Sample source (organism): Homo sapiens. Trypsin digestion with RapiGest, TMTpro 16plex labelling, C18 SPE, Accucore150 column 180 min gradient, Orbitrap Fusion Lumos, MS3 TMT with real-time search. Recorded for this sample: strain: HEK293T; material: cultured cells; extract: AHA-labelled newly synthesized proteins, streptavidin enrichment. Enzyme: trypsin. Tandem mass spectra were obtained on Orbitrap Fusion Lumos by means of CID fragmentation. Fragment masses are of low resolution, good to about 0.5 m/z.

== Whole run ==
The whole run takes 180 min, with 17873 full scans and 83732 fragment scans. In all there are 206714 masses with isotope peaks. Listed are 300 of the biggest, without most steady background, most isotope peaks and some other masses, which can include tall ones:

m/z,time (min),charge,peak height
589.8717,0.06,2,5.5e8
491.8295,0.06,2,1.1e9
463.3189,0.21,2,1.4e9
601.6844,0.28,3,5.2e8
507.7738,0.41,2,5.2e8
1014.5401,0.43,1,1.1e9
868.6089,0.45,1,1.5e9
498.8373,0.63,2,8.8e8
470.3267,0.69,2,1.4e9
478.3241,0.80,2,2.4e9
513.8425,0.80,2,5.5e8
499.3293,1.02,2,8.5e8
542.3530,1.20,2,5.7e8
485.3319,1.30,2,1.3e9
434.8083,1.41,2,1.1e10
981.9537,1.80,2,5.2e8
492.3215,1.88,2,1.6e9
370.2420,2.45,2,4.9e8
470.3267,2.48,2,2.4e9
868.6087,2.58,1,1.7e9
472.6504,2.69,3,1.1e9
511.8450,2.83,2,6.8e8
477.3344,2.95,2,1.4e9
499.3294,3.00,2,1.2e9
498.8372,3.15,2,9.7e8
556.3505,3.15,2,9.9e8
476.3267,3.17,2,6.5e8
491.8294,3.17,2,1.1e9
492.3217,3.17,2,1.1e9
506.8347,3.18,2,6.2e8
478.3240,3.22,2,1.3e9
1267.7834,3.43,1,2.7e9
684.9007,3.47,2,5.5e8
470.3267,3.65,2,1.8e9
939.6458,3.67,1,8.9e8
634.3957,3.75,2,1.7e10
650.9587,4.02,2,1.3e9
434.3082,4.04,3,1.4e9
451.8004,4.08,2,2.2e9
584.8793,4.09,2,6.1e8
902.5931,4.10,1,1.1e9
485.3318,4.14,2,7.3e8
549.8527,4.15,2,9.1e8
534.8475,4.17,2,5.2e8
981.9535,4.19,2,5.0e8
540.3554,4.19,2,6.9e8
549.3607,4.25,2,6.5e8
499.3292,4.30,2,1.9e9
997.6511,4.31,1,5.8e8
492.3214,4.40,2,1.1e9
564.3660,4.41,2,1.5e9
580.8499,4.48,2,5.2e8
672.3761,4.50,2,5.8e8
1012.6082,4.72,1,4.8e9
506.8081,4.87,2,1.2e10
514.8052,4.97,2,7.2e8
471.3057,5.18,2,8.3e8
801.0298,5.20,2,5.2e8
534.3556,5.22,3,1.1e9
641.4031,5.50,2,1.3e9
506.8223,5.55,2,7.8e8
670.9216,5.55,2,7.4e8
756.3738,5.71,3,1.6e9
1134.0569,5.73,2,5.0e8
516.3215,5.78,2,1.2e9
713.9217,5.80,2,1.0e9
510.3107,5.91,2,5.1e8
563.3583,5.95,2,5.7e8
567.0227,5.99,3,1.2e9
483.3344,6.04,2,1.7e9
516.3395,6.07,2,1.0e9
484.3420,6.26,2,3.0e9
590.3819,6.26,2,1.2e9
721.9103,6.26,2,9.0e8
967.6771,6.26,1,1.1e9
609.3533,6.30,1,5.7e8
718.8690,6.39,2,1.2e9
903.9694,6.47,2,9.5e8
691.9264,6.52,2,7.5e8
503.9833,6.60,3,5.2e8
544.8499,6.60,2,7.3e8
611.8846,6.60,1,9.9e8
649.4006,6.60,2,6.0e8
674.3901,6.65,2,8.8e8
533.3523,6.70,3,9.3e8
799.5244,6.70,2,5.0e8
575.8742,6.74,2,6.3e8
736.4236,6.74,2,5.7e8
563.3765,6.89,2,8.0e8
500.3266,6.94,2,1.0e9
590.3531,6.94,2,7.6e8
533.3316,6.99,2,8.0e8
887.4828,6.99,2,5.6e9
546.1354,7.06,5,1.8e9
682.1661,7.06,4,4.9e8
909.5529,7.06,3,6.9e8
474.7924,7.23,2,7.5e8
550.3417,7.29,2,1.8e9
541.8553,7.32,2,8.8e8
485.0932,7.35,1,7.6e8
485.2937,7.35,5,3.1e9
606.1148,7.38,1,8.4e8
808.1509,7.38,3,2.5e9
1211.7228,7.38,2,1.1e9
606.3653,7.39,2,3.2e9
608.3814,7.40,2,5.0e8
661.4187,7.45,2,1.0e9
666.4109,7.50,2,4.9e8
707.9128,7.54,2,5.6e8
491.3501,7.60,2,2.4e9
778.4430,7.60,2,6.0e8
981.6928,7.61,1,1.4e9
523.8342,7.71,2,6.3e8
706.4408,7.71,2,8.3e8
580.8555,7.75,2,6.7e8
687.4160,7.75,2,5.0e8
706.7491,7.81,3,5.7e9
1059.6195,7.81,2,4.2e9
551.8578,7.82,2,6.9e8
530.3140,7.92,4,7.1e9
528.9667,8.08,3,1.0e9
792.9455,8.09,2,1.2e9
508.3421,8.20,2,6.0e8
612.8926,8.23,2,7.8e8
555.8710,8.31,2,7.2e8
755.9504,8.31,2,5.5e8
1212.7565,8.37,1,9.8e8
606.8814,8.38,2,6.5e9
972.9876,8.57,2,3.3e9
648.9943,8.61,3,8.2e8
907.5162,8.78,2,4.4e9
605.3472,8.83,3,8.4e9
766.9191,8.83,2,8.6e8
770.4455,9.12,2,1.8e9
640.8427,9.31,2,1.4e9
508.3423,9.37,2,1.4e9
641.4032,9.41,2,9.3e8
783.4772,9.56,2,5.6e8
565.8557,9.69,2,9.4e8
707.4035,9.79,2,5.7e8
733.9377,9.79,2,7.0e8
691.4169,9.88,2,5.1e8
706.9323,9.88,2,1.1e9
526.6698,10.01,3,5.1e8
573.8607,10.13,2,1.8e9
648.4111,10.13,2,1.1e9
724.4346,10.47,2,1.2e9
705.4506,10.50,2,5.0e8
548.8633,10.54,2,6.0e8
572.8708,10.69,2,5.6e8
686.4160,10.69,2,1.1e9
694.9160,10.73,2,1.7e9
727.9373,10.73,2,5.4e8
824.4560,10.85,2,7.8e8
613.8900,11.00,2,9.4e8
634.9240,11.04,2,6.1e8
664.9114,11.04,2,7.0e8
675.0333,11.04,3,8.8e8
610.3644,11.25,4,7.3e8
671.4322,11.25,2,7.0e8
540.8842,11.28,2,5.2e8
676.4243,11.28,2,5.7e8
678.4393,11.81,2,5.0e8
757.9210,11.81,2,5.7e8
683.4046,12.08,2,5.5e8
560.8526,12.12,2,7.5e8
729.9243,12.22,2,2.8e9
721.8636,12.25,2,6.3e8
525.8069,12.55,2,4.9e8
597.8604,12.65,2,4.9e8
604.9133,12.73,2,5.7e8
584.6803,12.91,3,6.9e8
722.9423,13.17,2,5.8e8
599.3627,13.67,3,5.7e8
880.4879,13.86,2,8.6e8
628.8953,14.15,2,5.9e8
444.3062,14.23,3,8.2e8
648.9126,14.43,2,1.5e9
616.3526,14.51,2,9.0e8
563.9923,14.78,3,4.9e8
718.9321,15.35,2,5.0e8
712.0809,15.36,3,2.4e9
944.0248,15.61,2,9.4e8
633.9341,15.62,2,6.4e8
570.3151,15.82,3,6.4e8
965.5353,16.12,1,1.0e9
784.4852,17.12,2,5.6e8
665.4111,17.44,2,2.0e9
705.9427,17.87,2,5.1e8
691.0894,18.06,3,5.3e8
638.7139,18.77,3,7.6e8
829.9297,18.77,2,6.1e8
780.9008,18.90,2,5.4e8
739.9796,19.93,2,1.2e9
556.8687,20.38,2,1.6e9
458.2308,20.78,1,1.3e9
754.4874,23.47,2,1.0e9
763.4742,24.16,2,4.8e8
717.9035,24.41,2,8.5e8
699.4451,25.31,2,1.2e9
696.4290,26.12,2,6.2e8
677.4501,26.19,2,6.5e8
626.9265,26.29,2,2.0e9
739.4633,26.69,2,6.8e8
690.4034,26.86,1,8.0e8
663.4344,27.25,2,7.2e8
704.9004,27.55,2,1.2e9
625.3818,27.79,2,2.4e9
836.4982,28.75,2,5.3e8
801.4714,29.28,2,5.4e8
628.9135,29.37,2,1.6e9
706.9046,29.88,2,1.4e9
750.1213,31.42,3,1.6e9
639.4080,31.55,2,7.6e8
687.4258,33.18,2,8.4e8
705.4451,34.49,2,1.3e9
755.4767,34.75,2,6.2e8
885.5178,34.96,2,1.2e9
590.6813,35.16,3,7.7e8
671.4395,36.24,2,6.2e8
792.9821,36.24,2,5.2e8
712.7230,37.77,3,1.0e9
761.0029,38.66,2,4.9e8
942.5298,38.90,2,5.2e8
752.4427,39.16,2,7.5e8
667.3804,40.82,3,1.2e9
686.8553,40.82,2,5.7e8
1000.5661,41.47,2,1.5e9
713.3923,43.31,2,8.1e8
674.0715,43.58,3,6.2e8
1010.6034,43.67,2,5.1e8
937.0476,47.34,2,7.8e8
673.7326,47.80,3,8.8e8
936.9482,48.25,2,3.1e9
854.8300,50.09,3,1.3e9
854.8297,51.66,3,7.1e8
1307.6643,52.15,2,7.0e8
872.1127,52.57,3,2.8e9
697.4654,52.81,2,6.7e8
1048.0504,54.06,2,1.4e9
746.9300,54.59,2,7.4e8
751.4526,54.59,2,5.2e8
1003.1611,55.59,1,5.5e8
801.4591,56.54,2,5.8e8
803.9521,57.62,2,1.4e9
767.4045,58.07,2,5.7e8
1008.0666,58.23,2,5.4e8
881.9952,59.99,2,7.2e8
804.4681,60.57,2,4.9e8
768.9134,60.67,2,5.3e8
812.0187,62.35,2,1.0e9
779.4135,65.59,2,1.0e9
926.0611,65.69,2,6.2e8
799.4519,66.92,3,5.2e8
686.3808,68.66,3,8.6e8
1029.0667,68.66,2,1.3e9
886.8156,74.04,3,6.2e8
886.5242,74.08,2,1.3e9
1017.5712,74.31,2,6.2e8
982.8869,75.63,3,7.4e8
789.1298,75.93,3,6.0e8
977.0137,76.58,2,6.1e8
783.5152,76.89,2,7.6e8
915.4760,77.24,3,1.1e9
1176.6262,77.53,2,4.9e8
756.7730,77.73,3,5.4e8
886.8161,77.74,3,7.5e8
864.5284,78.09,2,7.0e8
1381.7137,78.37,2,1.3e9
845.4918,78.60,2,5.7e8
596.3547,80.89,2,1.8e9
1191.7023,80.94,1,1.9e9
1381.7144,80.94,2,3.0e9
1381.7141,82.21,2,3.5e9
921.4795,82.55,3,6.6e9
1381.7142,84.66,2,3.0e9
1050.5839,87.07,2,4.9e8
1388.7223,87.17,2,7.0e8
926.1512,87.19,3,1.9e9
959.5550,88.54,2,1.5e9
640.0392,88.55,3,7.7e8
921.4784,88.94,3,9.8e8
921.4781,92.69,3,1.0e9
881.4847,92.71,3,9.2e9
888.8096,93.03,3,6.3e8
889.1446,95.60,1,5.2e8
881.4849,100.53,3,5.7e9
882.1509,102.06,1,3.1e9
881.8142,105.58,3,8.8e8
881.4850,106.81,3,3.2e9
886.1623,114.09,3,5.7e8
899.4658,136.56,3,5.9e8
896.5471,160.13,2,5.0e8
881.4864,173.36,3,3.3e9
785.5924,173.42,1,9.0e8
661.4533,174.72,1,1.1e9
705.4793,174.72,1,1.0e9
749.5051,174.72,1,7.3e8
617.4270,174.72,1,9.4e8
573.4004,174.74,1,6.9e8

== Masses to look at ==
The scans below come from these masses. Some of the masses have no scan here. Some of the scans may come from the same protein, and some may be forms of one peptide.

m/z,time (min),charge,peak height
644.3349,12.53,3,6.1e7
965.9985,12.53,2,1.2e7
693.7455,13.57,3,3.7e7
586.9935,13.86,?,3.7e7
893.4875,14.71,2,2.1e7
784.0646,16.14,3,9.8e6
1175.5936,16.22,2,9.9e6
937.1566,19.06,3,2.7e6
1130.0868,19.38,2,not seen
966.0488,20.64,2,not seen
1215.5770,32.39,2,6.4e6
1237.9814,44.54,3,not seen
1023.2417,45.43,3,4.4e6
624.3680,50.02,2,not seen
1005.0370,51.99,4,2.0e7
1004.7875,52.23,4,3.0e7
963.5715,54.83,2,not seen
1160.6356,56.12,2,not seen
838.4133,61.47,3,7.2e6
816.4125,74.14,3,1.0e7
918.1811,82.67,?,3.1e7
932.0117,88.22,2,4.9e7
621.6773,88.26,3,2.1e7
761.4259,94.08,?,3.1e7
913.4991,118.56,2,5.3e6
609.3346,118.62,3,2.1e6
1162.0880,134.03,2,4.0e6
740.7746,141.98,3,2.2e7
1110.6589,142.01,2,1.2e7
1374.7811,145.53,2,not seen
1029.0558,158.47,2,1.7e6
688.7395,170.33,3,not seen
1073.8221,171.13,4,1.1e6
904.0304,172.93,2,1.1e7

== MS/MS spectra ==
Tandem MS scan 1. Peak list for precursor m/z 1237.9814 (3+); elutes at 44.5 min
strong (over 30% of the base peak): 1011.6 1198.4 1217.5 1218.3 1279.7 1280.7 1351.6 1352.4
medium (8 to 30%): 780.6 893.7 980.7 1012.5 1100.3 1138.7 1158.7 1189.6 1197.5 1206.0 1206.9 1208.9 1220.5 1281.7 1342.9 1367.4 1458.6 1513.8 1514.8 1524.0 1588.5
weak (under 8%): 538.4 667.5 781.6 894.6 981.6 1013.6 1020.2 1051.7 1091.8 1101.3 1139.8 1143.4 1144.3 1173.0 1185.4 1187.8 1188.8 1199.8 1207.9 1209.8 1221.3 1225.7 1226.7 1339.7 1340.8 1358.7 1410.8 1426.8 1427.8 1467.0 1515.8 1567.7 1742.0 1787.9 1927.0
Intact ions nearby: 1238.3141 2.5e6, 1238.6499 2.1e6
Proposed peptide: TGQEYK[TMTpro]PGNPPAEIGQNISSNSSASILESK[TMTpro]
Probability correct: 99%
Marked peaks:
| m/z | ion |
|---|---|
| 538.4 | y2 |
| 667.5 | y3 |
| 780.6 | y4 |
| 781.6 | y4 M+1 |
| 893.7 | y5 |
| 894.6 | y5 M+1 |
| 980.7 | y6 |
| 981.6 | y6 M+1 |
| 1011.6 | b6 |
| 1012.5 | b6 M+1 |
| 1020.2 | y17²⁺ |
| 1051.7 | y7 |
| 1100.3 | b18²⁺ |
| 1138.7 | y8 |
| 1139.8 | y8 M+1 |
| 1217.5 | y21²⁺ |
| 1225.7 | y9 |
| 1279.7 | b9 |
| 1280.7 | b9 M+1 |
| 1339.7 | y10 |
| 1340.8 | y10 M+1 |
| 1351.6 | y24²⁺ |
| 1426.8 | y11 |
| 1427.8 | y11 M+1 |
| 1467.0 | b26²⁺ |
| 1513.8 | y12 |
| 1567.7 | y25²⁺ |

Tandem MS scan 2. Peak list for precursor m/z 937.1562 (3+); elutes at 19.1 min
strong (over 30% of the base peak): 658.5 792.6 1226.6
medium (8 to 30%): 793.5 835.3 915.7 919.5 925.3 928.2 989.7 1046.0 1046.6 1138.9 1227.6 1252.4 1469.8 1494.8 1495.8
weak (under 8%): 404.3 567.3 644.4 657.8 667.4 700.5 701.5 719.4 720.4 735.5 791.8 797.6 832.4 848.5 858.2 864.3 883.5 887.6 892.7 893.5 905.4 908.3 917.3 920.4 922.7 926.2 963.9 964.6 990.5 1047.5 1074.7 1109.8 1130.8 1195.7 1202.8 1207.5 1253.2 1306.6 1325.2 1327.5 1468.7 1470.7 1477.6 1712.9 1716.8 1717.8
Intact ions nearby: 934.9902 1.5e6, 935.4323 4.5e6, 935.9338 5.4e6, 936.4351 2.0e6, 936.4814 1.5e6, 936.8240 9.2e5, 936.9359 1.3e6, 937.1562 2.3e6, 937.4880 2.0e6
Proposed peptide: [TMTpro]-TGQEYK[TMTpro]PGNPPAEIGQNISSN
Probability correct: 99%
Marked peaks:
| m/z | ion |
|---|---|
| 644.4 | y6-H2O |
| 658.5 | b6²⁺ |
| 719.4 | y7 |
| 720.4 | b4 |
| 735.5 | b8²⁺ |
| 792.6 | b9²⁺ |
| 832.4 | y8 |
| 883.5 | b5 |
| 925.3 | b12²⁺ |
| 989.7 | b13²⁺ |
| 1046.0 | b14²⁺ or y17²⁺ |
| 1074.7 | b15²⁺ |
| 1138.9 | b16²⁺ |
| 1195.7 | b17²⁺ |
| 1202.8 | y20²⁺ |
| 1226.6 | y12 |
| 1227.6 | y12 M+1 |
| 1252.4 | b18²⁺ |
| 1469.8 | b8 |
| 1470.7 | b8 M+1 |
| 1494.8 | y15 |
| 1495.8 | y15 M+1 |

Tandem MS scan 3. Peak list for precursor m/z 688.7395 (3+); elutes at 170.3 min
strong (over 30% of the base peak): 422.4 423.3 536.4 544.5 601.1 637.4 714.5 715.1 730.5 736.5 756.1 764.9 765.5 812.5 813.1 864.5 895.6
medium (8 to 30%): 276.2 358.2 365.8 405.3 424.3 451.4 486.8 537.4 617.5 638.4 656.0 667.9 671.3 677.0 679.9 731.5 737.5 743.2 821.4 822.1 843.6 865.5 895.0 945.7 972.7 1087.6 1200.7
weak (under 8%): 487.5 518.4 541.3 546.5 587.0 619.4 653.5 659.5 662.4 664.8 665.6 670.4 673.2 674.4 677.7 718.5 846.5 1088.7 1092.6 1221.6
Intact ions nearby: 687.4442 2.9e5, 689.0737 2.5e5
Proposed peptide: [TMTpro]-LQAILEDIQVTLFTR
Probability correct: 99%
Marked peaks:
| m/z | ion |
|---|---|
| 276.2 | y2 |
| 365.8 | b4²⁺ |
| 405.3 | y3-H2O |
| 422.4 | b5²⁺ |
| 423.3 | y3 |
| 424.3 | y3 M+1 |
| 536.4 | y4 |
| 537.4 | y4 M+1 |
| 544.5 | b7²⁺ |
| 546.5 | b2 |
| 601.1 | b8²⁺ |
| 617.5 | b3 |
| 619.4 | y5-H2O |
| 637.4 | y5 |
| 638.4 | y5 M+1 |
| 656.0 | b9-H2O²⁺ |
| 664.8 | b9²⁺ |
| 667.9 | y11²⁺ |
| 714.5 | b10²⁺ |
| 718.5 | y6-H2O |
| 730.5 | b4 |
| 731.5 | b4 M+1 |
| 736.5 | y6 |
| 737.5 | y6 M+1 |
| 756.1 | b11-H2O²⁺ |
| 764.9 | b11²⁺ |
| 812.5 | b12-H2O²⁺ |
| 821.4 | b12²⁺ |
| 843.6 | b5 |
| 846.5 | y7-H2O |
| 864.5 | y7 |
| 865.5 | y7 M+1 |
| 895.0 | b13²⁺ |
| 945.7 | b14²⁺ |
| 972.7 | b6 |
| 1087.6 | b7 |
| 1088.7 | b7 M+1 |
| 1092.6 | y9 |
| 1200.7 | b8 |
| 1221.6 | y10 |

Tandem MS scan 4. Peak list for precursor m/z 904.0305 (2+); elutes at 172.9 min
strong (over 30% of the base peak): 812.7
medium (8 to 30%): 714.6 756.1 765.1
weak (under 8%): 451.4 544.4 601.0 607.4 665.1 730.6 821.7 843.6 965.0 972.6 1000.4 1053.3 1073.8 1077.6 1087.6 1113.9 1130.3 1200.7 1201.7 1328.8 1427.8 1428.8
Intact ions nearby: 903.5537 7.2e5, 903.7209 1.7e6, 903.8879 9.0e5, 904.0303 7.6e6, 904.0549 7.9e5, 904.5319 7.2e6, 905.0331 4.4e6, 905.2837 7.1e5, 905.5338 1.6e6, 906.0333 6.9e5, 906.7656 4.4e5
Against scan 3, the neutral mass is about 257.15 Da lighter. Shared peaks include scan 3's b4, b5, b6, b7 and b8. Shifted by that mass: scan 3's y7 to 607.4 (y5 here).
Proposed peptide: [TMTpro]-LQAILEDIQVTLF
Probability correct: 90%
Marked peaks:
| m/z | ion |
|---|---|
| 607.4 | y5 |
| 730.6 | b4 |
| 843.6 | b5 |
| 972.6 | b6 |
| 1087.6 | b7 |
| 1200.7 | b8 |
| 1201.7 | b8 M+1 |
| 1328.8 | b9 |
| 1427.8 | b10 |
| 1428.8 | b10 M+1 |

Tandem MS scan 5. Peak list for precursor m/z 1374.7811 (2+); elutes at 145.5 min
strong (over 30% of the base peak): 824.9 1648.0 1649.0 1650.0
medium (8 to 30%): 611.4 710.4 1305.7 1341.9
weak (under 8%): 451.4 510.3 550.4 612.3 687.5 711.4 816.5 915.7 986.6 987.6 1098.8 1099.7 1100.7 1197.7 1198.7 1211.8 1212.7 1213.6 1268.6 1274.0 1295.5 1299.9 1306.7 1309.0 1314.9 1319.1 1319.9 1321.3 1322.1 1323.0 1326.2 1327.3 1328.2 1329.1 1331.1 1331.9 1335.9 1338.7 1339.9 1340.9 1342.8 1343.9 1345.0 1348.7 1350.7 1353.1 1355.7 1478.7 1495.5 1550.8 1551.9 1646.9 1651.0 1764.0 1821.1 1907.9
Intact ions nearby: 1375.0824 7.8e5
Proposed peptide: [Acetyl]-ATLSLTVNSGDPPLGALLAVEHVK[TMTpro]
Probability correct: 99%
Marked peaks:
| m/z | ion |
|---|---|
| 451.4 | y1 |
| 510.3 | b5-H2O |
| 550.4 | y2 |
| 611.4 | b6-H2O |
| 612.3 | b6-H2O M+1 |
| 687.5 | y3 |
| 710.4 | b7-H2O |
| 711.4 | b7-H2O M+1 |
| 816.5 | y4 |
| 824.9 | y13²⁺ |
| 915.7 | y5 |
| 1099.7 | y7 |
| 1100.7 | y7 M+1 |
| 1212.7 | y8 |
| 1213.6 | y8 M+1 |
| 1295.5 | b13 |
| 1340.9 | y10 |
| 1648.0 | y13 |

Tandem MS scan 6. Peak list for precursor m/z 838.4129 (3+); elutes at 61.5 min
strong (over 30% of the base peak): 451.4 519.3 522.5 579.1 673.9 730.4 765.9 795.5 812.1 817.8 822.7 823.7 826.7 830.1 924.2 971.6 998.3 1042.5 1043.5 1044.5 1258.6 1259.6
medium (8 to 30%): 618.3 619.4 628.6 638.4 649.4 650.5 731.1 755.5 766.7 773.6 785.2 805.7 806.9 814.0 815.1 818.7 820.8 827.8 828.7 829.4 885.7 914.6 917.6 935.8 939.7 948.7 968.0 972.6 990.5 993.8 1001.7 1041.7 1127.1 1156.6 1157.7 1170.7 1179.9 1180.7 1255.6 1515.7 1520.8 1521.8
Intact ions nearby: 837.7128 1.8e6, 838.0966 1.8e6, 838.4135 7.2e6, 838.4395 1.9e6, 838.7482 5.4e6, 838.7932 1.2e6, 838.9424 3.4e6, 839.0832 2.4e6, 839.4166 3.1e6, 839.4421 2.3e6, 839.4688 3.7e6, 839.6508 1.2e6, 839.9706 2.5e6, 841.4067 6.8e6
Proposed peptide: [TMTpro]-ESYTEEIVSEAESHVSGISR
Probability correct: 99%
Marked peaks:
| m/z | ion |
|---|---|
| 519.3 | y5 |
| 618.3 | y6 |
| 755.5 | y7 |
| 914.6 | b5 |
| 948.7 | b14²⁺ |
| 971.6 | y9 |
| 998.3 | b15²⁺ |
| 1041.7 | b16²⁺ |
| 1042.5 | y10 |
| 1043.5 | b6 |
| 1044.5 | b6 M+1 |
| 1156.6 | b7 |
| 1157.7 | b7 M+1 |
| 1255.6 | b8 |
| 1258.6 | y12 |

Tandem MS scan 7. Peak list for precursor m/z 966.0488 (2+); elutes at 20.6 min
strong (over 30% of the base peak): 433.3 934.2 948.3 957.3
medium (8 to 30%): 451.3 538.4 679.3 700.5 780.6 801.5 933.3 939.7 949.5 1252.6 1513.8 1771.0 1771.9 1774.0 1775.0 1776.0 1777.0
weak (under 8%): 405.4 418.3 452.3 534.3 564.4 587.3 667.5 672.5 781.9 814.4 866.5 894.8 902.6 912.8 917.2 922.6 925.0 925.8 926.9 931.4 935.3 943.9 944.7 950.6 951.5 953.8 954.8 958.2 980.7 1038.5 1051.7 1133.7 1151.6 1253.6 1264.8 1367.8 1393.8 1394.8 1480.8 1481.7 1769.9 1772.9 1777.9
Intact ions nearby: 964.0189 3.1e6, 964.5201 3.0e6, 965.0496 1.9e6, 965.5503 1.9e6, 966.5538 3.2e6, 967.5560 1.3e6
Relative to scan 1, this peptide measures about 1780.84 Da lighter. The peaks in common include that scan's y2, y3, y4, y6, y7 and y12.
Proposed peptide: [TMTpro]-ISSNSSASILESK[TMTpro]
Probability correct: 99%
Marked peaks:
| m/z | ion |
|---|---|
| 418.3 | b1 |
| 433.3 | y1-H2O |
| 451.3 | y1 |
| 538.4 | y2 |
| 564.4 | a3 |
| 667.5 | y3 |
| 780.6 | y4 |
| 951.5 | b7 |
| 957.3 | precursor-H2O²⁺ |
| 980.7 | y6 |
| 1038.5 | b8 |
| 1051.7 | y7 |
| 1133.7 | b9-H2O |
| 1151.6 | b9 |
| 1264.8 | b10 |
| 1393.8 | b11 |
| 1394.8 | b11 M+1 |
| 1480.8 | b12 |
| 1481.7 | b12 M+1 |
| 1513.8 | y12 |

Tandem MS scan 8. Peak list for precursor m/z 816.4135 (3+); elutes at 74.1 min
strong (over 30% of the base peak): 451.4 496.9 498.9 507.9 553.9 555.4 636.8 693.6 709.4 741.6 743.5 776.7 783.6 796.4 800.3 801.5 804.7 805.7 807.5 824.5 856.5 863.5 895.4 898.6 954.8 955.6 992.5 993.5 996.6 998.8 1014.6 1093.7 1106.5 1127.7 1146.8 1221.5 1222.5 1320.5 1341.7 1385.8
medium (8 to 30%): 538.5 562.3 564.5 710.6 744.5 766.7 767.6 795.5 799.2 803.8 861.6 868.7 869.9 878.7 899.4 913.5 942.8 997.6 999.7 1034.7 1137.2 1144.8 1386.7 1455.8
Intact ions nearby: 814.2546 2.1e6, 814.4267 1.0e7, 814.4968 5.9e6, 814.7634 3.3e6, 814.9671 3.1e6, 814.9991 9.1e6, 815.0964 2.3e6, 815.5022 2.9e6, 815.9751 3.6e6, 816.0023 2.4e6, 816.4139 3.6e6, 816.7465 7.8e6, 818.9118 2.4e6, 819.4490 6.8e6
Proposed peptide: [TMTpro]-YFQIGTIVDNPADFYHSR
Probability correct: 99%
Marked peaks:
| m/z | ion |
|---|---|
| 496.9 | y8²⁺ |
| 553.9 | y9²⁺ |
| 562.3 | y4 |
| 564.5 | b7²⁺ |
| 709.4 | y5 |
| 710.6 | y5 M+1 |
| 743.5 | b3 |
| 744.5 | b3 M+1 |
| 796.4 | y14²⁺ |
| 803.8 | b12-H2O²⁺ |
| 824.5 | y6 |
| 856.5 | b4 |
| 895.4 | y7 |
| 913.5 | b5 |
| 992.5 | y8 |
| 993.5 | y8 M+1 |
| 996.6 | b6-H2O |
| 1014.6 | b6 |
| 1093.7 | b16²⁺ |
| 1106.5 | y9 |
| 1127.7 | b7 |
| 1137.2 | b17²⁺ |
| 1221.5 | y10 |
| 1222.5 | y10 M+1 |
| 1320.5 | y11 |
| 1341.7 | b9 |
| 1455.8 | b10 |

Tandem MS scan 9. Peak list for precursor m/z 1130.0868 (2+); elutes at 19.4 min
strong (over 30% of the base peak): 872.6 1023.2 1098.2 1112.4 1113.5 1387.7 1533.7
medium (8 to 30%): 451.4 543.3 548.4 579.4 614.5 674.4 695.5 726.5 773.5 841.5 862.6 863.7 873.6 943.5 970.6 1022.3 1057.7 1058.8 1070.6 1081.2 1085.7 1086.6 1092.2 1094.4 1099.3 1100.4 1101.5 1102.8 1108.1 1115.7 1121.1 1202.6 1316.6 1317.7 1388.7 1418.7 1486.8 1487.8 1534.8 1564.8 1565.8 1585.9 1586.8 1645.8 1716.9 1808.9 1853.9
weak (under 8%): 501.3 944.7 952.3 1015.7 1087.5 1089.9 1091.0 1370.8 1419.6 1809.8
Proposed peptide: [TMTpro]-THMVVANTMEDFQK[TMTpro]
Probability correct: 99%
Marked peaks:
| m/z | ion |
|---|---|
| 451.4 | y1 |
| 543.3 | b2 |
| 579.4 | y2 |
| 674.4 | b3 |
| 726.5 | y3 |
| 773.5 | b4 |
| 841.5 | y4 |
| 872.6 | b5 |
| 873.6 | b5 M+1 |
| 943.5 | b6 |
| 944.7 | b6 M+1 |
| 970.6 | y5 |
| 1057.7 | b7 |
| 1101.5 | y6 |
| 1121.1 | precursor-H2O²⁺ |
| 1202.6 | y7 |
| 1316.6 | y8 |
| 1317.7 | y8 M+1 |
| 1370.8 | y9-NH3 |
| 1387.7 | y9 |
| 1388.7 | y9 M+1 |
| 1418.7 | b10 |
| 1419.6 | b10 M+1 |
| 1486.8 | y10 |
| 1487.8 | y10 M+1 |
| 1533.7 | b11 |
| 1534.8 | b11 M+1 |
| 1585.9 | y11 |
| 1586.8 | y11 M+1 |
| 1716.9 | y12 |
| 1808.9 | b13 |
| 1809.8 | b13 M+1 |
| 1853.9 | y13 |

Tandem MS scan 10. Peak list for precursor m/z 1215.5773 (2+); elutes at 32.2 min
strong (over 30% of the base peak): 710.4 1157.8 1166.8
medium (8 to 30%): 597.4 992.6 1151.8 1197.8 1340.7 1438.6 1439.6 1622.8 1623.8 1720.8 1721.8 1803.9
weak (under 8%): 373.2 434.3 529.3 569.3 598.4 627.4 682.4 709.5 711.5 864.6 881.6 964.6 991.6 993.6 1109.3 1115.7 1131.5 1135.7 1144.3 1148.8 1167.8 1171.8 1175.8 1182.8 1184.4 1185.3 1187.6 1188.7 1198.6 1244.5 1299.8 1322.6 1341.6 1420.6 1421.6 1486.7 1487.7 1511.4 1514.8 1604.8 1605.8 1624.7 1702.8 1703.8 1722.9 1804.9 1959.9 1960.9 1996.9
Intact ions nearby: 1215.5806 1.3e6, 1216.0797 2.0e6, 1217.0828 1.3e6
Proposed peptide: [TMTpro]-EYIPGQPPLSQSSDSS[Phospho]PTR
Probability correct: 75%
Close rivals: [TMTpro]-EYIPGQPPLSQSSDS[Phospho]SPTR (prob. 20%)
Marked peaks, assuming the first:
| m/z | ion |
|---|---|
| 373.2 | y3 |
| 434.3 | b1 |
| 529.3 | y5-H3PO4 |
| 569.3 | a2 |
| 597.4 | b2 |
| 598.4 | b2 M+1 |
| 627.4 | y5 |
| 682.4 | a3 |
| 710.4 | b3 |
| 711.5 | b3 M+1 |
| 864.6 | b5 |
| 964.6 | a6 |
| 992.6 | b6 |
| 993.6 | b6 M+1 |
| 1131.5 | y10 |
| 1166.8 | precursor-H3PO4²⁺ |
| 1244.5 | y11 |
| 1299.8 | b9 |
| 1340.7 | y13-H3PO4 |
| 1420.6 | y13-H2O |
| 1438.6 | y13 |
| 1439.6 | y13 M+1 |
| 1514.8 | b11 |
| 1622.8 | y16-H3PO4 |
| 1623.8 | y15 |
| 1624.7 | y15 M+1 |
| 1702.8 | y16-H2O |
| 1720.8 | y16 |
| 1721.8 | y16 M+1 |
| 1803.9 | b14 |
| 1804.9 | b14 M+1 |
| 1959.9 | b16-H3PO4 |
| 1960.9 | b16-H3PO4 M+1 |
| 1996.9 | y18 |

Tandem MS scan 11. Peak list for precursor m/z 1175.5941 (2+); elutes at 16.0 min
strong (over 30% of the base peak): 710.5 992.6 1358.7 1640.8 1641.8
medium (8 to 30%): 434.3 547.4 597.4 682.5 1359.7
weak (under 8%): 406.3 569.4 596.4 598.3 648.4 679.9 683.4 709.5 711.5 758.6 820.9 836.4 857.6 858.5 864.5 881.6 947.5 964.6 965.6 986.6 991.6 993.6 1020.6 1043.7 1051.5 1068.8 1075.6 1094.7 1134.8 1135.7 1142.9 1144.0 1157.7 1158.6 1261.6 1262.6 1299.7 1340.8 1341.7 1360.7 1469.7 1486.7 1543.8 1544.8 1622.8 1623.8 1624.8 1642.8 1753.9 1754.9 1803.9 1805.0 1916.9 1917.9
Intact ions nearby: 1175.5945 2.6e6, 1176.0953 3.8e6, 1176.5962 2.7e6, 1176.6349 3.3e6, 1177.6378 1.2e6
Proposed peptide: [TMTpro]-EYIPGQPPLSQSSDSSPTR
Probability correct: 99%
Marked peaks:
| m/z | ion |
|---|---|
| 406.3 | a1 |
| 434.3 | b1 |
| 547.4 | y5 |
| 569.4 | a2 |
| 597.4 | b2 |
| 598.3 | b2 M+1 |
| 682.5 | a3 |
| 710.5 | b3 |
| 711.5 | b3 M+1 |
| 836.4 | y8 |
| 864.5 | b5 |
| 947.5 | y9-NH3 |
| 992.6 | b6 |
| 993.6 | b6 M+1 |
| 1051.5 | y10 |
| 1158.6 | a8 |
| 1261.6 | y12 |
| 1262.6 | y12 M+1 |
| 1299.7 | b9 |
| 1340.8 | y13-H2O |
| 1358.7 | y13 |
| 1359.7 | y13 M+1 |
| 1469.7 | y14-NH3 |
| 1543.8 | y15 |
| 1544.8 | y15 M+1 |
| 1622.8 | y16-H2O |
| 1623.8 | y16-NH3 |
| 1624.8 | y16-NH3 M+1 |
| 1640.8 | y16 |
| 1641.8 | y16 M+1 |
| 1753.9 | y17 |
| 1754.9 | y17 M+1 |
| 1803.9 | b14 |
| 1805.0 | b14 M+1 |
| 1916.9 | y18 |
| 1917.9 | y18 M+1 |

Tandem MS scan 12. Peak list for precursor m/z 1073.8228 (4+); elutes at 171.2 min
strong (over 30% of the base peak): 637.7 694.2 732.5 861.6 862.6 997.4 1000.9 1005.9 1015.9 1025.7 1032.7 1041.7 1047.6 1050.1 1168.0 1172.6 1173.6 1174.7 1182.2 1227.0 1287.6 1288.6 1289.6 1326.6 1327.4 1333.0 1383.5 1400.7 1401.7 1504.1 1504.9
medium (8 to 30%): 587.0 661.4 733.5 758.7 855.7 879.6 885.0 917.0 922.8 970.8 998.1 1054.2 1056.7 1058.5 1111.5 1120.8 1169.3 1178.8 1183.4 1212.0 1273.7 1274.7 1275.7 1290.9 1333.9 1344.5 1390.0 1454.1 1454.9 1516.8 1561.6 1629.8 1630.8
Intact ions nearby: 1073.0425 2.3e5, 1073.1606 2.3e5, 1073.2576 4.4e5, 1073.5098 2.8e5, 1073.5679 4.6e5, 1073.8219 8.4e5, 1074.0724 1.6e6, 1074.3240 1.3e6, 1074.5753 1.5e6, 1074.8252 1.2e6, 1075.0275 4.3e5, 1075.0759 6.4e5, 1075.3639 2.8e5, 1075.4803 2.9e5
Proposed peptide: [TMTpro]-ILSNEPWELENPVLAQTLVEALQLDPETLANETAAR
Probability correct: 90%
Marked peaks:
| m/z | ion |
|---|---|
| 587.0 | y11²⁺ |
| 661.4 | y6 |
| 732.5 | y7 or b4 |
| 861.6 | b5 |
| 862.6 | b5 M+1 |
| 1058.5 | y10-NH3 |
| 1168.0 | b18-H2O²⁺ |
| 1172.6 | y11 |
| 1173.6 | y11 M+1 |
| 1273.7 | b8 |
| 1274.7 | b8 M+1 |
| 1287.6 | y12 |
| 1288.6 | y12 M+1 |
| 1290.9 | b20²⁺ |
| 1326.6 | b21²⁺ |
| 1400.7 | y13 |
| 1401.7 | y13 M+1 |
| 1454.1 | y27²⁺ |
| 1629.8 | b11 |
| 1630.8 | b11 M+1 |

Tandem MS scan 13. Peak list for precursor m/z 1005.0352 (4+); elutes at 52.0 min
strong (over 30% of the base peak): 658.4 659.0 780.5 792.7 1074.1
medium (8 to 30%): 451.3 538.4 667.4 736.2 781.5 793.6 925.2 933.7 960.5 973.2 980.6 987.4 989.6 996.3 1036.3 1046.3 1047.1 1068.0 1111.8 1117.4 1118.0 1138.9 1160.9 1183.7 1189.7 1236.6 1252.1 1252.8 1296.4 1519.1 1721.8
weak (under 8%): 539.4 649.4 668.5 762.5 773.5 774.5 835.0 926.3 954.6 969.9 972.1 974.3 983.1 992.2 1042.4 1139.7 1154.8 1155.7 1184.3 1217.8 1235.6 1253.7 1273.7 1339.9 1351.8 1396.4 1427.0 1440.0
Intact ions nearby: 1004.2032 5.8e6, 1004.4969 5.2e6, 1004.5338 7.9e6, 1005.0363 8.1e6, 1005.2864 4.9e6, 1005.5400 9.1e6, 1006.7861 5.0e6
Proposed peptide: [TMTpro]-TGQEYK[TMTpro]PGNPPAEIGQN[Deamidated]ISSNSSASILESK[TMTpro]
Probability correct: 40%
Close rivals: [TMTpro]-TGQEYK[TMTpro]PGNPPAEIGQ[Deamidated]NISSNSSASILESK[TMTpro] (prob. 30%); [TMTpro]-TGQEYK[TMTpro]PGN[Deamidated]PPAEIGQNISSNSSASILESK[TMTpro] (prob. 10%); [TMTpro]-TGQEYK[TMTpro]PGNPPAEIGQNISSN[Deamidated]SSASILESK[TMTpro] (prob. 5%); other (prob. 15%)
Marked peaks, assuming the first:
| m/z | ion |
|---|---|
| 451.3 | y1 |
| 538.4 | y2 |
| 539.4 | y2 M+1 |
| 649.4 | y3-H2O |
| 658.4 | b6²⁺ |
| 667.4 | y3 |
| 668.5 | y3 M+1 |
| 762.5 | y4-H2O |
| 780.5 | y4 |
| 781.5 | y4 M+1 |
| 792.7 | b9²⁺ |
| 925.2 | b12²⁺ |
| 980.6 | y6 |
| 989.6 | b13²⁺ |
| 1046.3 | b14²⁺ |
| 1111.8 | y19-H2O²⁺ |
| 1138.9 | b16²⁺ |
| 1217.8 | y21²⁺ |
| 1252.8 | b18²⁺ |
| 1296.4 | b19²⁺ |
| 1351.8 | y24²⁺ |
| 1519.1 | b24²⁺ |

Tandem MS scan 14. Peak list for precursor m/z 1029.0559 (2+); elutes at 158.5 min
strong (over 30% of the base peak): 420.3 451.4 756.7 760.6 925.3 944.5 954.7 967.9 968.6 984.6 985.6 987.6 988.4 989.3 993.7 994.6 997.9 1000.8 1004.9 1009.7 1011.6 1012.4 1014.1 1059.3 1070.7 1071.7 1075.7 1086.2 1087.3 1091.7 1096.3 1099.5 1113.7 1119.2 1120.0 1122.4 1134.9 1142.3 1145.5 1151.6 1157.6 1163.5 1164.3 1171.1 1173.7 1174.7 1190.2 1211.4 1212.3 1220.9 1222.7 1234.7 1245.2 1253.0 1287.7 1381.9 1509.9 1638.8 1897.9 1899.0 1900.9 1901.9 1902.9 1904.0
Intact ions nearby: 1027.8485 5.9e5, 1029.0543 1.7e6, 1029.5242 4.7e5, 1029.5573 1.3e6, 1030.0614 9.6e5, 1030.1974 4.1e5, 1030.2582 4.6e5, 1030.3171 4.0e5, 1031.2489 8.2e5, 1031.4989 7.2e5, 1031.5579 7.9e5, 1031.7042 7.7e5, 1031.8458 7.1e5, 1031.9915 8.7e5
Proposed peptide: [TMTpro]-DEQFYWIIEALGIR
Probability correct: 60%
Close rivals: other (prob. 40%)
Marked peaks:
| m/z | ion |
|---|---|
| 420.3 | b1 |
| 987.6 | b5 |
| 1070.7 | y9 |
| 1173.7 | b6 |
| 1174.7 | b6 M+1 |

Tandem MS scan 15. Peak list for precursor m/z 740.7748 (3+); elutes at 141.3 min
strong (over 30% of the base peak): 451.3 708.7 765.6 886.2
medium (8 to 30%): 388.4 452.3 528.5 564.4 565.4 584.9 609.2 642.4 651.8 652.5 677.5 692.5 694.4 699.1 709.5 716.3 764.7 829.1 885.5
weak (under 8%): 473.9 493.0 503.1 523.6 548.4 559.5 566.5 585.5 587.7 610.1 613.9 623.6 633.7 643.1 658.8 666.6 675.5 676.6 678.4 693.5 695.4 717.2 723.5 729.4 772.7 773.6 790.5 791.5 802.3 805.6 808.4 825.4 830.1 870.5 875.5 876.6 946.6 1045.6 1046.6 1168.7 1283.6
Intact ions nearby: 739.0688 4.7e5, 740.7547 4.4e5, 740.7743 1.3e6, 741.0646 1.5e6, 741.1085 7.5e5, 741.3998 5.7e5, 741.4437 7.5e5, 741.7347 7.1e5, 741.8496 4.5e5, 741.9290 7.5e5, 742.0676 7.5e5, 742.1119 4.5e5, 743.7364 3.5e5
Proposed peptide: [TMTpro]-DQVDIAVQELLQLK[TMTpro]
Probability correct: 90%
Marked peaks:
| m/z | ion |
|---|---|
| 451.3 | y1 |
| 452.3 | y1 M+1 |
| 548.4 | b2 |
| 564.4 | y2 |
| 651.8 | b9²⁺ |
| 692.5 | y3 |
| 708.7 | b10²⁺ |
| 764.7 | b11²⁺ |
| 805.6 | y4 |
| 829.1 | b12²⁺ |
| 875.5 | b5 |
| 885.5 | b13²⁺ |
| 946.6 | b6 |
| 1045.6 | b7 |

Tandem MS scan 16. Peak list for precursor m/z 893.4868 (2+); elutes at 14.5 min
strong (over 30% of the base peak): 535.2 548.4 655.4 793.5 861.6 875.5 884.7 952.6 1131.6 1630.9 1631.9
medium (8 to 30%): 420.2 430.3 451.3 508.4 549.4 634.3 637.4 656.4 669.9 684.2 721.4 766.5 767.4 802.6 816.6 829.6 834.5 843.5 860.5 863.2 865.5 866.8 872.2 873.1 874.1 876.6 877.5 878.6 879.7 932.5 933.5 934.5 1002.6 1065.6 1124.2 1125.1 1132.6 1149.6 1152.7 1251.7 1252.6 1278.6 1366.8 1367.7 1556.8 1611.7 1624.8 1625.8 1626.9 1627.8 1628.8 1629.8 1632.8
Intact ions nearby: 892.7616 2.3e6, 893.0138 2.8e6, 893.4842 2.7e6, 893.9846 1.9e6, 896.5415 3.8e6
Proposed peptide: [TMTpro]-DDVSISVEEGK[TMTpro]
Probability correct: 99%
Marked peaks:
| m/z | ion |
|---|---|
| 420.2 | b1 |
| 451.3 | y1 |
| 508.4 | y2 |
| 535.2 | b2 |
| 634.3 | b3 |
| 637.4 | y3 |
| 684.2 | y10²⁺ |
| 721.4 | b4 |
| 766.5 | y4 |
| 767.4 | y4 M+1 |
| 816.6 | b5-H2O |
| 834.5 | b5 |
| 865.5 | y5 |
| 884.7 | precursor-H2O²⁺ |
| 952.6 | y6 |
| 1002.6 | b7-H2O |
| 1065.6 | y7 |
| 1131.6 | b8-H2O |
| 1132.6 | b8-H2O M+1 |
| 1149.6 | b8 |
| 1152.7 | y8 |
| 1251.7 | y9 |
| 1252.6 | y9 M+1 |
| 1278.6 | b9 |
| 1366.8 | y10 |
| 1367.7 | y10 M+1 |

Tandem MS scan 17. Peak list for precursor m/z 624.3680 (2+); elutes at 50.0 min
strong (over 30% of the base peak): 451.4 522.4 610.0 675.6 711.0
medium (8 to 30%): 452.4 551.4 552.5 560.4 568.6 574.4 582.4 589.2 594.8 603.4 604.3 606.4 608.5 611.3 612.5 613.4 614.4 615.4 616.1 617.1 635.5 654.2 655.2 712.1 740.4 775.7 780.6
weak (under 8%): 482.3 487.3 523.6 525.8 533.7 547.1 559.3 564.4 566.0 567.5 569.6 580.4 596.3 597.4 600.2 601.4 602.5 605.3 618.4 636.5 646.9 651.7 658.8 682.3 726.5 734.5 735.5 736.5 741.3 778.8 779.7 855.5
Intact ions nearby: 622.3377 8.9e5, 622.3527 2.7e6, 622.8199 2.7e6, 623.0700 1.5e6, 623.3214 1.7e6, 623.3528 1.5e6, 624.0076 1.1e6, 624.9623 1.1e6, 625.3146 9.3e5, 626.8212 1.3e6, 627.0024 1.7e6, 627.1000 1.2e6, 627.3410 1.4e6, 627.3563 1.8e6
Proposed peptide: unidentified

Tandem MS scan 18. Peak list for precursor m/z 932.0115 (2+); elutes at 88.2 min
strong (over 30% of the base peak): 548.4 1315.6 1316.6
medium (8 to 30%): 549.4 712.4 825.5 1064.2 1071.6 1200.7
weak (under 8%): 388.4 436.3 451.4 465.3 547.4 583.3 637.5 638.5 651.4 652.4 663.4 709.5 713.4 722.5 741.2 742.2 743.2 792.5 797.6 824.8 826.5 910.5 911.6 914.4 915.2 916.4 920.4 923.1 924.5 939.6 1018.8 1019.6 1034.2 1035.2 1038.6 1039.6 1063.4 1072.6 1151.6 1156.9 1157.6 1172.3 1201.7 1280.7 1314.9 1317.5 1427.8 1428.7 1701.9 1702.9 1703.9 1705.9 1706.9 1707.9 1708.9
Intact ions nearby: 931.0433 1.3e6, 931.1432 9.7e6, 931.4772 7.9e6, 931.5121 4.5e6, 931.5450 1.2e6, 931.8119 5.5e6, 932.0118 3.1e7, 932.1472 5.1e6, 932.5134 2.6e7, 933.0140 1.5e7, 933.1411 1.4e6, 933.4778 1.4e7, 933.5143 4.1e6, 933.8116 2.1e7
Proposed peptide: [TMTpro]-MFEIVFEDPK[TMTpro]
Probability correct: 99%
Marked peaks:
| m/z | ion |
|---|---|
| 436.3 | b1 |
| 451.4 | y1 |
| 548.4 | y2 |
| 549.4 | y2 M+1 |
| 583.3 | b2 |
| 663.4 | y3 |
| 712.4 | b3 |
| 713.4 | b3 M+1 |
| 792.5 | y4 |
| 797.6 | a4 |
| 825.5 | b4 |
| 826.5 | b4 M+1 |
| 923.1 | precursor-H2O²⁺ |
| 924.5 | b5 |
| 939.6 | y5 |
| 1038.6 | y6 |
| 1039.6 | y6 M+1 |
| 1071.6 | b6 |
| 1072.6 | b6 M+1 |
| 1151.6 | y7 |
| 1200.7 | b7 |
| 1201.7 | b7 M+1 |
| 1280.7 | y8 |
| 1315.6 | b8 |
| 1316.6 | b8 M+1 |
| 1427.8 | y9 |
| 1428.7 | y9 M+1 |

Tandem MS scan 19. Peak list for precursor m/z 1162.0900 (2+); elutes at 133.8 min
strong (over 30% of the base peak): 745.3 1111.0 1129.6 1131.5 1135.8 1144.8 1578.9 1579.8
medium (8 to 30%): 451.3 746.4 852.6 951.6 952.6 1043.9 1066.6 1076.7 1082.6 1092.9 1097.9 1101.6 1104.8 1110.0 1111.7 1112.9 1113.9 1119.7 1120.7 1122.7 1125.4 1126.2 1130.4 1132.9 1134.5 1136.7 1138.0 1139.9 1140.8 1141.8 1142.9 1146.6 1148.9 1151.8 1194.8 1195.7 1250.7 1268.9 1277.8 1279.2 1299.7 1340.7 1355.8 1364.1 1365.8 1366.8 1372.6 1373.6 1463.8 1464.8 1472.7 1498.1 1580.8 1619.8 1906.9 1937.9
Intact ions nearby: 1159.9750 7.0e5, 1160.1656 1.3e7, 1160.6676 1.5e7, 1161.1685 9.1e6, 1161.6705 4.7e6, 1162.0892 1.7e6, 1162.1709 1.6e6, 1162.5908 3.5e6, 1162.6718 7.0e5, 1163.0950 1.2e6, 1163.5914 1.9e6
Proposed peptide: [TMTpro]-LTWFVNEGLVDGWDDPR
Probability correct: 90%
Marked peaks:
| m/z | ion |
|---|---|
| 745.3 | y6 |
| 746.4 | y6 M+1 |
| 852.6 | b4 |
| 951.6 | b5 |
| 952.6 | b5 M+1 |
| 1129.6 | y10 |
| 1130.4 | y10 M+1 |
| 1194.8 | b7 |
| 1372.6 | y12 |
| 1463.8 | b10 |
| 1578.9 | b11 |

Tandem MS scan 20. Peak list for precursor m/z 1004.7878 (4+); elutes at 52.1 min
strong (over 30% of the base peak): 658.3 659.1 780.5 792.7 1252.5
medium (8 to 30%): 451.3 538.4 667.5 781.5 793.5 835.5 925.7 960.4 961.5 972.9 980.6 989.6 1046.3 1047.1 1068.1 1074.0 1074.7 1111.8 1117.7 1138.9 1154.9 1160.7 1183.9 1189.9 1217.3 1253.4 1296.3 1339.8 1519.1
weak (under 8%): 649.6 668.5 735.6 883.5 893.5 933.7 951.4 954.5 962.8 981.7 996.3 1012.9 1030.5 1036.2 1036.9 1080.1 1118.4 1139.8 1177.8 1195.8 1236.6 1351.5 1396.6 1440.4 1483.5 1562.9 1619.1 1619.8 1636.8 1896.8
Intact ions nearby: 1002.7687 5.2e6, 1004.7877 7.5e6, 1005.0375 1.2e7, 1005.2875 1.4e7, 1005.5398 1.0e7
Compared with scan 1, the neutral mass is about 304.20 Da heavier. Shared peaks include that scan's y2, y3, y4, y5, y6, y10, y21²⁺ and y24²⁺. Shifted by that mass, divided by the ion's charge: that scan's b18²⁺ to 1252.5, b26²⁺ to 1619.1.
Proposed peptide: [TMTpro]-TGQEYK[TMTpro]PGNPPAEIGQNISSNSSASILESK[TMTpro]
Probability correct: 99%
Marked peaks:
| m/z | ion |
|---|---|
| 451.3 | y1 |
| 538.4 | y2 |
| 658.3 | b6²⁺ |
| 667.5 | y3 |
| 668.5 | y3 M+1 |
| 735.6 | b8²⁺ |
| 780.5 | y4 |
| 781.5 | y4 M+1 |
| 792.7 | b9²⁺ |
| 883.5 | b5 |
| 893.5 | y5 |
| 954.5 | y16-H2O²⁺ |
| 980.6 | y6 |
| 981.7 | y6 M+1 |
| 989.6 | b13²⁺ |
| 1046.3 | b14²⁺ |
| 1074.7 | b15²⁺ |
| 1138.9 | b16²⁺ |
| 1195.8 | b17²⁺ |
| 1217.3 | y21²⁺ |
| 1252.5 | b18²⁺ |
| 1339.8 | y10 |
| 1351.5 | y24²⁺ |
| 1483.5 | b23²⁺ |
| 1519.1 | b24²⁺ |
| 1619.1 | b26²⁺ |

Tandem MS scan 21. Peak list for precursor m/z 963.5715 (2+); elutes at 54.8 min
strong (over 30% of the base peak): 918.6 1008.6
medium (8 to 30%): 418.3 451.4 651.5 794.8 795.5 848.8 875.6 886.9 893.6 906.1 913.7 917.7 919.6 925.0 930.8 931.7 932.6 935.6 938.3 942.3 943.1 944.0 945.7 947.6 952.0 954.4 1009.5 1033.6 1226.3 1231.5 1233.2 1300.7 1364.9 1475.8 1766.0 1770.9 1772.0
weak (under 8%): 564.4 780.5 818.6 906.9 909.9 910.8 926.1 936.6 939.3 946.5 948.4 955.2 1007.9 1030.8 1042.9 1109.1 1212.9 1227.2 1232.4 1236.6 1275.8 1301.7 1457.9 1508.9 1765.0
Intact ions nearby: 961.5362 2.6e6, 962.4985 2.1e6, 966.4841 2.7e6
Proposed peptide: [TMTpro]-LTSSSIDPGLSIK[TMTpro]
Probability correct: 99%
Marked peaks:
| m/z | ion |
|---|---|
| 418.3 | b1 |
| 451.4 | y1 |
| 564.4 | y2 |
| 651.5 | y3 |
| 780.5 | b5 |
| 875.6 | b6-H2O |
| 893.6 | b6 |
| 918.6 | y6 |
| 919.6 | y6 M+1 |
| 954.4 | precursor-H2O²⁺ |
| 1008.6 | b7 |
| 1009.5 | b7 M+1 |
| 1033.6 | y7 |
| 1275.8 | b10 |
| 1457.9 | b12-H2O |
| 1475.8 | b12 |
| 1508.9 | y12 |

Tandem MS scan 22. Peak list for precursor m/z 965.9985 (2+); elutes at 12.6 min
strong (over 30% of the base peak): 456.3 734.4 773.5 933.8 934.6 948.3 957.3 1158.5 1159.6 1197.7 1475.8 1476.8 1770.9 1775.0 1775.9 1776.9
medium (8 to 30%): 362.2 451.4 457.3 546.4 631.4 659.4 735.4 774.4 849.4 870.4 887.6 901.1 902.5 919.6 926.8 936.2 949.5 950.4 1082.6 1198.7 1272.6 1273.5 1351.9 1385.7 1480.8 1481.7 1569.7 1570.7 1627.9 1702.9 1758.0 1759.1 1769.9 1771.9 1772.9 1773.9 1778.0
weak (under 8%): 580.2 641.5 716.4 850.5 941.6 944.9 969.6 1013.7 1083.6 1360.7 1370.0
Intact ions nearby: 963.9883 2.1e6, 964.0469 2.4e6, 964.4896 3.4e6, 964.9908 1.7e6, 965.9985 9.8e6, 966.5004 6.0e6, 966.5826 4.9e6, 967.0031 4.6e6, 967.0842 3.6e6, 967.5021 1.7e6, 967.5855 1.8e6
Proposed peptide: [TMTpro]-GPSLNPVLDYDHGSR
Probability correct: 99%
Marked peaks:
| m/z | ion |
|---|---|
| 362.2 | b1 |
| 456.3 | y4 |
| 457.3 | y4 M+1 |
| 546.4 | b3 |
| 580.2 | y10²⁺ |
| 631.4 | a4 |
| 641.5 | b4-H2O |
| 659.4 | b4 |
| 716.4 | y6-H2O |
| 734.4 | y6 |
| 735.4 | y6 M+1 |
| 773.5 | b5 |
| 774.4 | b5 M+1 |
| 849.4 | y7 |
| 850.5 | y7 M+1 |
| 870.4 | b6 |
| 941.6 | a7 |
| 957.3 | precursor-H2O²⁺ |
| 969.6 | b7 |
| 1082.6 | b8 |
| 1083.6 | b8 M+1 |
| 1158.5 | y10 |
| 1159.6 | y10 M+1 |
| 1197.7 | b9 |
| 1198.7 | b9 M+1 |
| 1272.6 | y11 |
| 1273.5 | y11 M+1 |
| 1360.7 | b10 |
| 1385.7 | y12 |
| 1475.8 | b11 |
| 1476.8 | b11 M+1 |
| 1569.7 | y14 |
| 1570.7 | y14 M+1 |

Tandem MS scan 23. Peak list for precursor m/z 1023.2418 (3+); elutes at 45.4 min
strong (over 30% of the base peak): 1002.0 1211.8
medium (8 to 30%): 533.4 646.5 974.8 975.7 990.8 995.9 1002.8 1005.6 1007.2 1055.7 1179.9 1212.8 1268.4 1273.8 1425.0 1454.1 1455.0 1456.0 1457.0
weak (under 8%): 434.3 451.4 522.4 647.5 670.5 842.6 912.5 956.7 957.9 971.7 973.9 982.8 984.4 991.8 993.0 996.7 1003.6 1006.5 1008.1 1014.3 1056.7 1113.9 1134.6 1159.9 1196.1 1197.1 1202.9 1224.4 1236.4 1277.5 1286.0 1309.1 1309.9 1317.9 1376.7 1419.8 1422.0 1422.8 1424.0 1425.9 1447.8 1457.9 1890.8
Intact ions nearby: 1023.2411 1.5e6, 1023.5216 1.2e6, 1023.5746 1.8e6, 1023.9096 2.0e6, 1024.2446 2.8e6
Proposed peptide: [TMTpro]-EVIPVNVPEAQEEM[Oxidation]K[TMTpro]EVAK[TMTpro]
Probability correct: 99%
Marked peaks:
| m/z | ion |
|---|---|
| 451.4 | y1 |
| 522.4 | y2 |
| 533.4 | b2 |
| 646.5 | b3 |
| 647.5 | b3 M+1 |
| 842.6 | b5 |
| 956.7 | b6 |
| 1007.2 | y12²⁺ |
| 1055.7 | b7 |
| 1113.9 | y14²⁺ |
| 1159.9 | b15²⁺ |
| 1211.8 | y16²⁺ |
| 1224.4 | b16²⁺ |
| 1268.4 | y17²⁺ |
| 1273.8 | b17²⁺ |
| 1317.9 | y18²⁺ |

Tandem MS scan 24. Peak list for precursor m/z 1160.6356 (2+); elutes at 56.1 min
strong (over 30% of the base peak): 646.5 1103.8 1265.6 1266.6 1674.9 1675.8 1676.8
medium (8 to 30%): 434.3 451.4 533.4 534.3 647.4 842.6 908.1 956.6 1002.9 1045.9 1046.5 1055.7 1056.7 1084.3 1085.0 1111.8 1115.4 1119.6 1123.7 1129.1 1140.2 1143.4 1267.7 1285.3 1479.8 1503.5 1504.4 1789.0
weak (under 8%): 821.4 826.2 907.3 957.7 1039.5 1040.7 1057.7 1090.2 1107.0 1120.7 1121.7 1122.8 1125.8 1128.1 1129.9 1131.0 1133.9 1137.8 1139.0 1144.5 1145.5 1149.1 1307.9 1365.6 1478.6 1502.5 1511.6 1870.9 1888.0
Against scan 23, the neutral mass is about 747.45 Da lighter. Shared peaks include scan 23's b2, b3, b5, b6, b7 and y1.
Proposed peptide: [TMTpro]-EVIPVNVPEAQEEMK[TMTpro]
Probability correct: 99%
Marked peaks:
| m/z | ion |
|---|---|
| 434.3 | b1 |
| 451.4 | y1 |
| 533.4 | b2 |
| 534.3 | b2 M+1 |
| 646.5 | b3 |
| 647.4 | b3 M+1 |
| 842.6 | b5 |
| 956.6 | b6 |
| 1039.5 | y6 |
| 1055.7 | b7 |
| 1265.6 | y8 |
| 1478.6 | y10 |
| 1674.9 | y12 |

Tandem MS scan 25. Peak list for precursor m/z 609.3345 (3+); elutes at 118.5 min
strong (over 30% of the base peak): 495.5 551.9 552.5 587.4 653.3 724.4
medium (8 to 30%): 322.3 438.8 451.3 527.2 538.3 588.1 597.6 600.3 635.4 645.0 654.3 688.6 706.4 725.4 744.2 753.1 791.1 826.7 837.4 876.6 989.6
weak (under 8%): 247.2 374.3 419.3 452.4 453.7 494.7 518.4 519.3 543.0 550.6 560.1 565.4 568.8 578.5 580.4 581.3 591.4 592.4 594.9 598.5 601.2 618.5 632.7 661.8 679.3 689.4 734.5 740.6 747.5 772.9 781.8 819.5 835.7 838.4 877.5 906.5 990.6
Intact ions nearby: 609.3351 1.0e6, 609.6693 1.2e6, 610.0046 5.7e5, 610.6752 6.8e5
Proposed peptide: [TMTpro]-TIVEELLADSEFR
Probability correct: 99%
Marked peaks:
| m/z | ion |
|---|---|
| 322.3 | y2 |
| 419.3 | y7²⁺ |
| 438.8 | b5²⁺ |
| 451.3 | y3 |
| 452.4 | y3 M+1 |
| 495.5 | b6²⁺ |
| 519.3 | b2 |
| 538.3 | y4 |
| 551.9 | b7²⁺ |
| 587.4 | b8²⁺ |
| 618.5 | b3 |
| 635.4 | y5-H2O |
| 645.0 | b9²⁺ |
| 653.3 | y5 |
| 688.6 | b10²⁺ |
| 706.4 | y6-H2O |
| 724.4 | y6 |
| 725.4 | y6 M+1 |
| 744.2 | b11-H2O²⁺ |
| 747.5 | b4 |
| 753.1 | b11²⁺ |
| 819.5 | y7-H2O |
| 826.7 | b12²⁺ |
| 837.4 | y7 |
| 838.4 | y7 M+1 |
| 876.6 | b5 |
| 877.5 | b5 M+1 |
| 989.6 | b6 |
| 990.6 | b6 M+1 |

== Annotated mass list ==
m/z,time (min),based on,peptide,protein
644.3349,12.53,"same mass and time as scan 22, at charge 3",[TMTpro]-GPSLNPVLDYDHGSR,MATR3
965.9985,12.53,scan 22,[TMTpro]-GPSLNPVLDYDHGSR,MATR3
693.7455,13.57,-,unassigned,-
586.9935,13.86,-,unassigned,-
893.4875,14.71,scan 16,[TMTpro]-DDVSISVEEGK[TMTpro],EPRS1
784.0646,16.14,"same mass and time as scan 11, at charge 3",[TMTpro]-EYIPGQPPLSQSSDSSPTR,EPRS1
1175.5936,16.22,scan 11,[TMTpro]-EYIPGQPPLSQSSDSSPTR,EPRS1
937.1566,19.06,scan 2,[TMTpro]-TGQEYK[TMTpro]PGNPPAEIGQNISSN,EPRS1
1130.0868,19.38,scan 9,[TMTpro]-THMVVANTMEDFQK[TMTpro],EPRS1
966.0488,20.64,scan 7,[TMTpro]-ISSNSSASILESK[TMTpro],EPRS1
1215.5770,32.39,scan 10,[TMTpro]-EYIPGQPPLSQSSDSS[Phospho]PTR (site uncertain),EPRS1
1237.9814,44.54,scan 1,TGQEYK[TMTpro]PGNPPAEIGQNISSNSSASILESK[TMTpro],EPRS1
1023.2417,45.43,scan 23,[TMTpro]-EVIPVNVPEAQEEM[Oxidation]K[TMTpro]EVAK[TMTpro],EPRS1
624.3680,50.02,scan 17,unassigned,-
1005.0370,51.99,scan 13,[TMTpro]-TGQEYK[TMTpro]PGNPPAEIGQN[Deamidated]ISSNSSASILESK[TMTpro] (site uncertain),EPRS1
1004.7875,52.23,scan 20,[TMTpro]-TGQEYK[TMTpro]PGNPPAEIGQNISSNSSASILESK[TMTpro],EPRS1
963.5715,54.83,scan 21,[TMTpro]-LTSSSIDPGLSIK[TMTpro],DNTTIP2
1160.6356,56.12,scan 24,[TMTpro]-EVIPVNVPEAQEEMK[TMTpro],EPRS1
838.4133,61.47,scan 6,[TMTpro]-ESYTEEIVSEAESHVSGISR,DNTTIP2
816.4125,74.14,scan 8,[TMTpro]-YFQIGTIVDNPADFYHSR,DNTTIP2
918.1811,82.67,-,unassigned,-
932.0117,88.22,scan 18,[TMTpro]-MFEIVFEDPK[TMTpro],EPRS1
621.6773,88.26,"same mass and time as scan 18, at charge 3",[TMTpro]-MFEIVFEDPK[TMTpro],EPRS1
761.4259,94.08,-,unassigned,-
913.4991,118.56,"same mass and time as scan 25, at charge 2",[TMTpro]-TIVEELLADSEFR,DNTTIP2
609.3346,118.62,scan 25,[TMTpro]-TIVEELLADSEFR,DNTTIP2
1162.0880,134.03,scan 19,[TMTpro]-LTWFVNEGLVDGWDDPR,EPRS1
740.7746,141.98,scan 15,[TMTpro]-DQVDIAVQELLQLK[TMTpro],EPRS1
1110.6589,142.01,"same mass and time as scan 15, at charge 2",[TMTpro]-DQVDIAVQELLQLK[TMTpro],EPRS1
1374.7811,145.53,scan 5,[Acetyl]-ATLSLTVNSGDPPLGALLAVEHVK[TMTpro],EPRS1
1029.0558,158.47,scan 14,[TMTpro]-DEQFYWIIEALGIR (uncertain),"EPRS1, if the peptide is right"
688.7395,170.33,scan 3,[TMTpro]-LQAILEDIQVTLFTR,EPRS1
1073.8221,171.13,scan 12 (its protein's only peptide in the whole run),[TMTpro]-ILSNEPWELENPVLAQTLVEALQLDPETLANETAAR,MAGED4 (rests on one peptide)
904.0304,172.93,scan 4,[TMTpro]-LQAILEDIQVTLF,EPRS1

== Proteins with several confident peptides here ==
- Scans 1, 2, 3, 4, 5, 7, 9, 10, 11, 13, 15, 16, 18, 19, 20, 23 and 24: 14 peptides of Bifunctional glutamate/proline--tRNA ligase (EPRS1, P07814). These scans cover residues 2-36, 438-454, 514-532, 795-824, 871-889, 926-939, 1251-1260, 1401-1415 and 1422-1435 of its 1512 residues. Scan 14 may belong here too.
- Scans 6, 8, 21 and 25: 4 peptides of Deoxynucleotidyltransferase terminal-interacting protein 2 (DNTTIP2, Q5QJE6). These scans cover residues 133-152, 559-571, 687-704 and 713-725 of its 756 residues.